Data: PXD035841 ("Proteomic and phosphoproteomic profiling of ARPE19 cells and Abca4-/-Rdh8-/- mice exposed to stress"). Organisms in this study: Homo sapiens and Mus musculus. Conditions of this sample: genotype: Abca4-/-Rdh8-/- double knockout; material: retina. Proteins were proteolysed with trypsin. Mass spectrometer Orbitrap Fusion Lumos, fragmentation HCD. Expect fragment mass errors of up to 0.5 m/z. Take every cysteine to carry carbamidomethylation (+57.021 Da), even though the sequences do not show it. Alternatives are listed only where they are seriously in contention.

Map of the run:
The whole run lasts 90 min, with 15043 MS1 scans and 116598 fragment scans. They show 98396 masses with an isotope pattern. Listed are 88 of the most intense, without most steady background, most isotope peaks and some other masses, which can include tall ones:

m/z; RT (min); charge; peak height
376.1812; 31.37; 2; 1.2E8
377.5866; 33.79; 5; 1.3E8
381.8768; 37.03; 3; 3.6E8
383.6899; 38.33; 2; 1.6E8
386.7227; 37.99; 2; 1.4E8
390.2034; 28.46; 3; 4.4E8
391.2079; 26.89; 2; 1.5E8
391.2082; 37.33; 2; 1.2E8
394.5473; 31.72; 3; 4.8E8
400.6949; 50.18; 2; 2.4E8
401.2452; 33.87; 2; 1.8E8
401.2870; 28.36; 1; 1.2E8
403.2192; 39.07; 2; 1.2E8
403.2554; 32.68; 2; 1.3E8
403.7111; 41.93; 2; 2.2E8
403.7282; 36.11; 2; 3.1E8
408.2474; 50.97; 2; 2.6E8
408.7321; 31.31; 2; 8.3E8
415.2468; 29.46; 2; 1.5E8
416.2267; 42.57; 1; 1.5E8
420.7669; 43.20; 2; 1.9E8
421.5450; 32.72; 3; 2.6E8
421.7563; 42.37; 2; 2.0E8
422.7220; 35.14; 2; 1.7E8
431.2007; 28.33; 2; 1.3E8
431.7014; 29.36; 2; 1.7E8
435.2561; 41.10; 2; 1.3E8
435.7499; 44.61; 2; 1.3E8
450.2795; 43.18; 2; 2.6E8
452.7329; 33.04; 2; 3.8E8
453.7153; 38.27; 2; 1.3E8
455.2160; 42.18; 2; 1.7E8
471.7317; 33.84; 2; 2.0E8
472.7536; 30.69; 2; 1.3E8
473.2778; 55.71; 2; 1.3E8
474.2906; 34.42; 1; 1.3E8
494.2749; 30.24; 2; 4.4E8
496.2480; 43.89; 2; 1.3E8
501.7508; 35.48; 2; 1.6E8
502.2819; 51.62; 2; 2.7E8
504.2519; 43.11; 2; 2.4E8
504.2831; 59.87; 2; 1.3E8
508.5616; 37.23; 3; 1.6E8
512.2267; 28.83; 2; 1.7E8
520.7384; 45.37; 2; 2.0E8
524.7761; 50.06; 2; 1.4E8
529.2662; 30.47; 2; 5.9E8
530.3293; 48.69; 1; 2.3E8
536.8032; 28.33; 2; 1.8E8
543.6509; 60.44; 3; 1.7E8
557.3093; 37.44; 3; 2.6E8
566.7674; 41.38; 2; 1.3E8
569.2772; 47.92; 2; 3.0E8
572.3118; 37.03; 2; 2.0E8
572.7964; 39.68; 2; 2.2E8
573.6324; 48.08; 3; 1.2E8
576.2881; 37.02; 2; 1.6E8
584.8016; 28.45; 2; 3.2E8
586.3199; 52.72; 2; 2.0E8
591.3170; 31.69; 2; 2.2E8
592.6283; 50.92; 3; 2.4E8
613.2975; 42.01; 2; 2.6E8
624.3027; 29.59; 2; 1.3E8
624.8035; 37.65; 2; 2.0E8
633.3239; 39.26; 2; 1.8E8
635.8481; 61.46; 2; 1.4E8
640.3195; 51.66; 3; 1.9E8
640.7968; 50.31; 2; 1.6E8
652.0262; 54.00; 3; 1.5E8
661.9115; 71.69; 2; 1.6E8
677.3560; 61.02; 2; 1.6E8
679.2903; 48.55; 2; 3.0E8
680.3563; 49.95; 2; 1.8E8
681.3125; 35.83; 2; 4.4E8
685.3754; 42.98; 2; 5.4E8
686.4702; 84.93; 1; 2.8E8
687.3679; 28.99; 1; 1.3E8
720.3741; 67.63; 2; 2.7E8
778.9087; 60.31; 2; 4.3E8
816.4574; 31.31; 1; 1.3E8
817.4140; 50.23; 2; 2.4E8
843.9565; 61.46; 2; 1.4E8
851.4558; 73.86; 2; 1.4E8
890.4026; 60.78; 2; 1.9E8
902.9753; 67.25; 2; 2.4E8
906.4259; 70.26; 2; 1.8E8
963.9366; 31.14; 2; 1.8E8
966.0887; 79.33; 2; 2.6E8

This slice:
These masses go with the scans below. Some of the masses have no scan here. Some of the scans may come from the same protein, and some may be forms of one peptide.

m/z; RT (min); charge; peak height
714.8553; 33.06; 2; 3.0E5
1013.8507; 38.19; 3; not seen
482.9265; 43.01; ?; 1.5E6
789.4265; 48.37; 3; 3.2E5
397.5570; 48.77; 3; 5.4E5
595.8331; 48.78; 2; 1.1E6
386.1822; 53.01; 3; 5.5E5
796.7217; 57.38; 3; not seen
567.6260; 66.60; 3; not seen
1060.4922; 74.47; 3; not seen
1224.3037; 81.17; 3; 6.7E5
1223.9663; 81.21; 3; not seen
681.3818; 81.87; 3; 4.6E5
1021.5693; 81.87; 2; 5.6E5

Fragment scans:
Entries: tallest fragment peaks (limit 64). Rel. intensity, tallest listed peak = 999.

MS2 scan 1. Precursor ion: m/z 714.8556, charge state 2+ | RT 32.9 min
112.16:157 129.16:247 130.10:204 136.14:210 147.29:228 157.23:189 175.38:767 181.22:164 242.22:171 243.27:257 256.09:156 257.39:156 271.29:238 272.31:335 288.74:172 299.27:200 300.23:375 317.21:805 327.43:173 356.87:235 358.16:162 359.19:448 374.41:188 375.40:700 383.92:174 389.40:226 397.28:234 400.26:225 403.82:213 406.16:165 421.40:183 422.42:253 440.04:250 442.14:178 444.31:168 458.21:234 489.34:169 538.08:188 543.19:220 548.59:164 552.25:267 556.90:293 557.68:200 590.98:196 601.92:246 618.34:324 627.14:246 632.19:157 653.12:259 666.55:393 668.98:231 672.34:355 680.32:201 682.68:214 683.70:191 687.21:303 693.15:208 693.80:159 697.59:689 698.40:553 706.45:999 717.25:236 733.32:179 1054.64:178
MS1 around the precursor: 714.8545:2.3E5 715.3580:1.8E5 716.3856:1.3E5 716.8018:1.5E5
Fragment ions: 129.16 = a1 | 157.23 = y1-H2O | 175.38 = y1 | 271.29 = y2-NH3 | 299.27 = b2-H2O | 300.23 = b2-NH3 | 317.21 = b2 | 359.19 = y6++ | 375.40 = y3 | 397.28 = b3-NH3 | 556.90 = y11++ | 618.34 = y5 | 1054.64 = b10
Proposed peptide: RCPPGGSVQDSLR
P(correct): 0.90
Alternative assignments: n/a

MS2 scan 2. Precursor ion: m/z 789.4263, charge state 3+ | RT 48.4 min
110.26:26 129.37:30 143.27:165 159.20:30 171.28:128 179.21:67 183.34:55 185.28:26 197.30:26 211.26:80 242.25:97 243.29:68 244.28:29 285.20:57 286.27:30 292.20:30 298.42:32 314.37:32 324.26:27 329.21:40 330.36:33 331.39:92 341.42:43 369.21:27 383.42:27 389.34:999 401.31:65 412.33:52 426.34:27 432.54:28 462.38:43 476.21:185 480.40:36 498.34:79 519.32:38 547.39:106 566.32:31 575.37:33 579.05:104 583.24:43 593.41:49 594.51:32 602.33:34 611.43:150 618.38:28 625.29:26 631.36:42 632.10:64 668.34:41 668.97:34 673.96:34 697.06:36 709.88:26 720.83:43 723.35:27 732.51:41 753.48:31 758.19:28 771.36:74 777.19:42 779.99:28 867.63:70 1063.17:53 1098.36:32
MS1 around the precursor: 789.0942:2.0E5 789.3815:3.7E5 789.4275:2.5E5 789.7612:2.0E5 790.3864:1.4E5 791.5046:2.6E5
Fragment ions: 143.27 = a2 | 171.28 = b2 | 242.25 = b3 | 329.21 = b4 | 331.39 = y3 | 412.33 = b5-H2O | 519.32 = y5 | 579.05 = y17+++ | 867.63 = y17++ | 1098.36 = y22++
Proposed peptide: GIASTSDPPTANIKPTPVVSTPSK with an M+1 precursor
P(correct): 0.70
Alternative assignments: GIASTSDPPTAN(+0.98)IKPTPVVSTPSK 0.10
The extra dalton could be deamidation or an isotope peak.

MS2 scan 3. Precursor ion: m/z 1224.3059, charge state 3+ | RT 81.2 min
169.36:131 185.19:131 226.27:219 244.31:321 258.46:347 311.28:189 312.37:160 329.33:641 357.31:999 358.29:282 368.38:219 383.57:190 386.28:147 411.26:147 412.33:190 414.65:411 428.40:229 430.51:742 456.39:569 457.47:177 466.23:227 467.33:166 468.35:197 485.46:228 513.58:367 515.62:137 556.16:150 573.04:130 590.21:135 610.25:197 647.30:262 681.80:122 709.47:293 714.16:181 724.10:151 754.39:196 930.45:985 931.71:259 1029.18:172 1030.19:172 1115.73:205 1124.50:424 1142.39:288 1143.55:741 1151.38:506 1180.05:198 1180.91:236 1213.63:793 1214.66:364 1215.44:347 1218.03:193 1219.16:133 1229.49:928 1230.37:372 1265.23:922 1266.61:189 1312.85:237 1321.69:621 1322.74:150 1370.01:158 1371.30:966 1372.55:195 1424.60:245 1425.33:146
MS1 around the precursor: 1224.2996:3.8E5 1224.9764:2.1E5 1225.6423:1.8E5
Fragment ions: 226.27 = b3-H2O | 244.31 = b3 | 357.31 = b4 | 358.29 = b4 isotope | 412.33 = y4-H2O or b9++ | 428.40 = a5 | 430.51 = y4 | 456.39 = b5 | 457.47 = b5 isotope | 485.46 = a6 | 513.58 = b6 | 515.62 = y9++ | 590.21 = y5 | 610.25 = b7 | 647.30 = y6 | 709.47 = b8 | 930.45 = y8 | 1115.73 = b22++ | 1142.39 = b23-H2O++ or y10 | 1151.38 = b23++ | 1180.05 = b24++ | 1213.63 = y11 | 1214.66 = y11 isotope | 1218.03 = precursor-H2O+++ | 1229.49 = b25++ | 1312.85 = y12 | 1321.69 = b27++ | 1370.01 = y13 | 1424.60 = y27++
Proposed peptide: VSGLVGPVNPAACRPAELLAQEAGVALVPWGCPGTR with an M+1 precursor
P(correct): 0.50
Alternative assignments: VSGLVGPVNPAACRPAELLAQ(+0.98)EAGVALVPWGCPGTR 0.20; VSGLVGPVN(+0.98)PAACRPAELLAQEAGVALVPWGCPGTR 0.10

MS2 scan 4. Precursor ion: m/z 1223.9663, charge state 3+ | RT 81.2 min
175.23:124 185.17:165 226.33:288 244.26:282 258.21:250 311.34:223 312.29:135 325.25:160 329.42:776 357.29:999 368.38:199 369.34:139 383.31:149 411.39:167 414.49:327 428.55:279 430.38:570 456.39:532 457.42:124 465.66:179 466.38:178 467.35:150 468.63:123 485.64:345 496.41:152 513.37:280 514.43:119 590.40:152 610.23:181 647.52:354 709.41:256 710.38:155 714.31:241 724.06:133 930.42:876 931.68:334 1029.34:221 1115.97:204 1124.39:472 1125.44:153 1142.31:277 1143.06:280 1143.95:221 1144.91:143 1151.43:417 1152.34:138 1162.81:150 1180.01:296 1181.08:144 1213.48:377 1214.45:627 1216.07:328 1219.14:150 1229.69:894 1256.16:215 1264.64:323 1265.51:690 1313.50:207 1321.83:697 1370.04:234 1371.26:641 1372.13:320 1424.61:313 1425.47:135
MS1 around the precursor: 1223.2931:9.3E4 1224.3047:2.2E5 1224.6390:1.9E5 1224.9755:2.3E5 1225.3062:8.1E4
Fragment ions: 175.23 = y1 | 226.33 = b3-H2O | 244.26 = b3 | 258.21 = y2-H2O | 357.29 = b4 | 430.38 = y4 | 456.39 = b5 | 457.42 = b5 isotope | 513.37 = b6 | 514.43 = b6 isotope | 590.40 = y5 | 647.52 = y6 | 709.41 = b8 | 710.38 = b8 isotope | 930.42 = y8 | 1115.97 = b22++ | 1142.31 = b23-H2O++ | 1151.43 = b23++ | 1180.01 = b24++ | 1213.48 = y11 | 1264.64 = b26++ | 1370.04 = y13 | 1424.61 = y27++
Proposed peptide: VSGLVGPVNPAACRPAELLAQEAGVALVPWGCPGTR
P(correct): 0.99
Alternative assignments: n/a

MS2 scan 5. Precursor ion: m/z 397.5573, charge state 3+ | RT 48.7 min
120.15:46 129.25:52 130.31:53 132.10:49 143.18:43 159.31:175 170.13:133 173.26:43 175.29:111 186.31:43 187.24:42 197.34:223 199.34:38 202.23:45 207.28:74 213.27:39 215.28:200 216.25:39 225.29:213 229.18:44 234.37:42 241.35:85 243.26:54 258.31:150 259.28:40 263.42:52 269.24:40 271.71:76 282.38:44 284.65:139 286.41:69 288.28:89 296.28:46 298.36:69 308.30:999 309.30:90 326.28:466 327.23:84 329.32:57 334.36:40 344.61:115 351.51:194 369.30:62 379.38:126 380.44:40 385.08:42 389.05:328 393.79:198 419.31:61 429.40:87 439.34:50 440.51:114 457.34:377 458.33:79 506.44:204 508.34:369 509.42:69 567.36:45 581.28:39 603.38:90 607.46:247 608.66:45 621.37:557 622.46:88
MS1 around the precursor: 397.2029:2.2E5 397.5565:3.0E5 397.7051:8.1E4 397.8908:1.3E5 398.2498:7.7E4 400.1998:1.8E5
Fragment ions: 175.29 = y1 | 202.23 = a2 | 288.28 = y2 | 326.28 = b3-H2O | 419.31 = y3 | 429.40 = a4 | 457.34 = b4 | 458.33 = b4 isotope | 506.44 = y4 | 621.37 = y5 | 622.46 = y5 isotope
Proposed peptide: KTNIIDSMLR
P(correct): 0.99
Alternative assignments: n/a

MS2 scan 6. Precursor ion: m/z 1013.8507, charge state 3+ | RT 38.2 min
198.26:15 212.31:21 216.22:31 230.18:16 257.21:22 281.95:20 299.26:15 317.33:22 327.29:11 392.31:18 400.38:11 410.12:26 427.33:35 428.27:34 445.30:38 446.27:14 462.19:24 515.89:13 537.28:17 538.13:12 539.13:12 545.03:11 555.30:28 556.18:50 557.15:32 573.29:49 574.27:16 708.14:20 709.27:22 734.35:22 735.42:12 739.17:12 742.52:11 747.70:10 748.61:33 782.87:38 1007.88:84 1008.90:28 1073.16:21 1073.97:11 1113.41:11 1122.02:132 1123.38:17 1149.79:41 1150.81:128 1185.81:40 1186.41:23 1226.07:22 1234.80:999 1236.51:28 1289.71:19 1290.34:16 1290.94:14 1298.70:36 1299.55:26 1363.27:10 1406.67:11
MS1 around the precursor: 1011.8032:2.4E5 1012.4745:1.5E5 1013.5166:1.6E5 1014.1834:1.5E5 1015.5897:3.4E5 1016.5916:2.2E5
Fragment ions: 212.31 = b2-H2O | 317.33 = b3 | 427.33 = b4-H2O | 445.30 = b4 | 446.27 = b4 isotope | 555.30 = b5-H2O | 556.18 = b5-NH3 | 573.29 = b5 | 574.27 = b5 isotope | 734.35 = y15++ | 782.87 = y16++ | 1007.88 = precursor-H2O+++ | 1073.16 = y21++ | 1122.02 = y22++ | 1185.81 = y24++
Proposed peptide: QTSQQPAGPPAQQRPPPQ(+0.98)GGPPQPGPGPQR
P(correct): 0.30
Alternative assignments: QTSQQPAGPPAQQRPPPQGGPPQ(+0.98)PGPGPQR 0.15; QTSQQPAGPPAQQRPPPQGGPPQPGPGPQR with an M+1 precursor 0.15; QTSQQPAGPPAQQRPPPQGGPPQPGPGPQ(+0.98)R 0.10

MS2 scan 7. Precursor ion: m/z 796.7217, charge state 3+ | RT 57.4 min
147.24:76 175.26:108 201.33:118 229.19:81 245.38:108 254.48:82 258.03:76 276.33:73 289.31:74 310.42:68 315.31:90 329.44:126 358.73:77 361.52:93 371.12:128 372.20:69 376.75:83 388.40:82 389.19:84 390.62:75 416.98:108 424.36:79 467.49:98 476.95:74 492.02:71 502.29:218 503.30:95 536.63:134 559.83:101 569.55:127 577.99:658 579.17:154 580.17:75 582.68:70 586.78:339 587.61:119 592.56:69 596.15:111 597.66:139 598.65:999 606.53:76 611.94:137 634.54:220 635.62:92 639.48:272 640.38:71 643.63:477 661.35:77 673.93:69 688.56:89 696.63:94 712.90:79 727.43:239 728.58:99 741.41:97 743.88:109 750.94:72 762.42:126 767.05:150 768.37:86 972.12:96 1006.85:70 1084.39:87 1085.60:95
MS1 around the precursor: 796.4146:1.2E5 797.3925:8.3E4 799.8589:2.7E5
Fragment ions: 175.26 = y1 | 289.31 = y2 | 388.40 = y3 | 586.78 = b11-H2O++ | 596.15 = b11++ | 598.65 = y5 | 643.63 = b12-H2O++ | 727.43 = y6 | 728.58 = y6 isotope | 743.88 = y13++
Proposed peptide: QHQDFSASSTTILDEEPIVNR with an M+1 precursor
P(correct): 0.85
Alternative assignments: n/a

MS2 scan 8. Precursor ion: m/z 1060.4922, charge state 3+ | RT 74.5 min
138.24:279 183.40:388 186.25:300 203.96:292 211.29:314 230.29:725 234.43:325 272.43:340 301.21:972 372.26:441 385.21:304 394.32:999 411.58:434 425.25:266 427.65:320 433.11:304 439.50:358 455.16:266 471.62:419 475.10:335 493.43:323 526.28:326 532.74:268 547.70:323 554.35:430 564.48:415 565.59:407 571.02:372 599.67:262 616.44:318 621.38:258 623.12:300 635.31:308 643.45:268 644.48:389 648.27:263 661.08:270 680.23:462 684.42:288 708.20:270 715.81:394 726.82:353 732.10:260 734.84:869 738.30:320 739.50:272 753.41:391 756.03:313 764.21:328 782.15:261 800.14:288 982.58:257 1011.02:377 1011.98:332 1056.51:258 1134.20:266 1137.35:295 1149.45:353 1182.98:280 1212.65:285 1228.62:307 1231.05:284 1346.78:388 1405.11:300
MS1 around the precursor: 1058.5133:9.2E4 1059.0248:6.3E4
Fragment ions: 230.29 = b2 | 234.43 = y2 | 301.21 = b3 | 372.26 = b4 | 394.32 = y3 | 493.43 = y4 | 547.70 = b11++ | 564.48 = y5 | 643.45 = b7 | 982.58 = y9
Proposed peptide: DNAAVDGISLHLQDTCPLLYSTDDAVCSK with an M+1 precursor
P(correct): 0.45
Alternative assignments: DNAAVDGISLHLQ(+0.98)DTCPLLYSTDDAVCSK 0.35
The extra dalton could be deamidation or an isotope peak.

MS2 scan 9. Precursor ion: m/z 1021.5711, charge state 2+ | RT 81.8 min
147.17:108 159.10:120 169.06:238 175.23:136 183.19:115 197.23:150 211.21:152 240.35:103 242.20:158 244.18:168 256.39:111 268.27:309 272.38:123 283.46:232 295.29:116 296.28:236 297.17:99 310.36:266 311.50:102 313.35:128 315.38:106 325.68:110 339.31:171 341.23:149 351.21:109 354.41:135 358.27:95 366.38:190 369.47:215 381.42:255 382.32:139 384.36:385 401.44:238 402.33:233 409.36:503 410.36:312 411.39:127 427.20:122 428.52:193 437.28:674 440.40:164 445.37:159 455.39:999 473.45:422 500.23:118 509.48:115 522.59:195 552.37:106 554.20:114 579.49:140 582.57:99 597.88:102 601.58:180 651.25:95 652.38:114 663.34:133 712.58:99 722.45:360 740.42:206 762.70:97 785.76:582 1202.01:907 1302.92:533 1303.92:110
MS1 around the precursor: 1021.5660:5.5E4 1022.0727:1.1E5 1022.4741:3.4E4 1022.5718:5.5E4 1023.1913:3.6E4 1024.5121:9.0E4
Fragment ions: 175.23 = y1 | 384.36 = b5-H2O | 401.44 = y3 | 445.37 = a6 | 455.39 = b6-H2O | 473.45 = b6 | 552.37 = b7-H2O | 601.58 = y11++ | 663.34 = y5 | 712.58 = a9 | 722.45 = b9-H2O | 740.42 = b9 | 785.76 = y15++ | 1202.01 = y11 | 1302.92 = y12 | 1303.92 = y12 isotope
Proposed peptide: AAGTTAPAVTPAADALYVLLR
P(correct): 0.90
Alternative assignments: n/a

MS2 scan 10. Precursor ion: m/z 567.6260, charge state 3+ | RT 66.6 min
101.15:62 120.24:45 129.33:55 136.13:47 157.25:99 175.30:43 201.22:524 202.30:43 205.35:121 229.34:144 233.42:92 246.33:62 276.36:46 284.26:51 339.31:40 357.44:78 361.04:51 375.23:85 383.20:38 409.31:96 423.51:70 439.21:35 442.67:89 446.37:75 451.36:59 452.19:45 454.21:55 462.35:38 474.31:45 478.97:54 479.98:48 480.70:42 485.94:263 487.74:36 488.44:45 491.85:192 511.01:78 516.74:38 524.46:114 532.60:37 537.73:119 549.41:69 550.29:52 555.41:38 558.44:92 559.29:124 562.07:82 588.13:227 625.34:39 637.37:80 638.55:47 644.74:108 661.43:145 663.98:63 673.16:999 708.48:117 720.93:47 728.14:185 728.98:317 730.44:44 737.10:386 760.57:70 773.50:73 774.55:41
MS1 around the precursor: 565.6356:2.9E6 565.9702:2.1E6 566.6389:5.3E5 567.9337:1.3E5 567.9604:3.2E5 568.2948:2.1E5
Fragment ions: 120.24 = imm. F | 157.25 = y1-H2O | 175.30 = y1 | 201.22 = a2 | 205.35 = y3++ | 229.34 = b2 | 339.31 = b3-H2O | 357.44 = b3 | 409.31 = y3 | 423.51 = y7++ | 491.85 = y13+++ | 524.46 = y4 | 537.73 = y9++ | 562.07 = precursor-H2O+++ | 588.13 = y10++ | 637.37 = y5 | 644.74 = y11++ | 673.16 = y12++ | 708.48 = y6 | 728.14 = y13-H2O++ | 737.10 = y13++
Proposed peptide: DLQGLTVEHAIDSFR
P(correct): 0.99
Alternative assignments: n/a

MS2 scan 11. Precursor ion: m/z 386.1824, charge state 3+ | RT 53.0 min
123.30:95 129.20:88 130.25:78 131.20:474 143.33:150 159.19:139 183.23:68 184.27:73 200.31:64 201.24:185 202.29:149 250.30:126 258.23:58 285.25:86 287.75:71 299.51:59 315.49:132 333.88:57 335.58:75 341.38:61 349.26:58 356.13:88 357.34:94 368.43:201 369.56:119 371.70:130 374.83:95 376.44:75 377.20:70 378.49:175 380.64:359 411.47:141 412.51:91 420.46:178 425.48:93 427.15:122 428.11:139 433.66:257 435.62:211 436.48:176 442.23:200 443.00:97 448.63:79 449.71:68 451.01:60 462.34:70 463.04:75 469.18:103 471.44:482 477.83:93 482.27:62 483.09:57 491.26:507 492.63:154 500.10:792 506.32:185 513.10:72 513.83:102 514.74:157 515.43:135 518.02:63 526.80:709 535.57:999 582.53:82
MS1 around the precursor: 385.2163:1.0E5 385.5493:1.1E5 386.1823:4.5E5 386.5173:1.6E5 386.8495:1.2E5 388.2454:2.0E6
Fragment ions: -
Proposed peptide: unknown

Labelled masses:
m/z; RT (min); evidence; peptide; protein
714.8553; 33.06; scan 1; RCPPGGSVQDSLR; Gucy2e
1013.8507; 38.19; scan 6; QTSQQPAGPPAQQRPPPQ(+0.98)GGPPQPGPGPQR (only a guess); Syn1, if the peptide is right
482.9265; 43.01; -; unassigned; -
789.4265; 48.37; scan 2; GIASTSDPPTANIKPTPVVSTPSK with an M+1 precursor (uncertain); Tpr, if the peptide is right
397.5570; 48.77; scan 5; KTNIIDSMLR; Gucy2e (or a close relative)
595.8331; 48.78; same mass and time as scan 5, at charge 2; KTNIIDSMLR; Gucy2e (or a close relative)
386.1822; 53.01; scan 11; unassigned; -
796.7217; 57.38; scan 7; QHQDFSASSTTILDEEPIVNR with an M+1 precursor; Sart1
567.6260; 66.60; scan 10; DLQGLTVEHAIDSFR; Sart1
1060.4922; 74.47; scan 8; DNAAVDGISLHLQDTCPLLYSTDDAVCSK with an M+1 precursor (only a guess); Nup155, if the peptide is right
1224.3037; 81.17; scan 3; VSGLVGPVNPAACRPAELLAQEAGVALVPWGCPGTR with an M+1 precursor (uncertain); Gucy2e, if the peptide is right
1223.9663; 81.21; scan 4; VSGLVGPVNPAACRPAELLAQEAGVALVPWGCPGTR; Gucy2e
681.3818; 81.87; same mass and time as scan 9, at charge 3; AAGTTAPAVTPAADALYVLLR; Gucy2e
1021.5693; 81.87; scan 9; AAGTTAPAVTPAADALYVLLR; Gucy2e

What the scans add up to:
- Scans 1, 4, 5 and 9: 4 peptides of Retinal guanylyl cyclase 1 (Gucy2e, P52785). These scans cover residues 124-180, 317-329 and 816-825 of its 1108 residues. 1 of the peptides could also come from a close relative. Scan 3 may belong here too.
- Scans 7 and 10: 2 peptides of U4/U6.U5 tri-snRNP-associated protein 1 (Sart1, Q9Z315). These scans cover residues 253-267 and 622-642 of its 806 residues.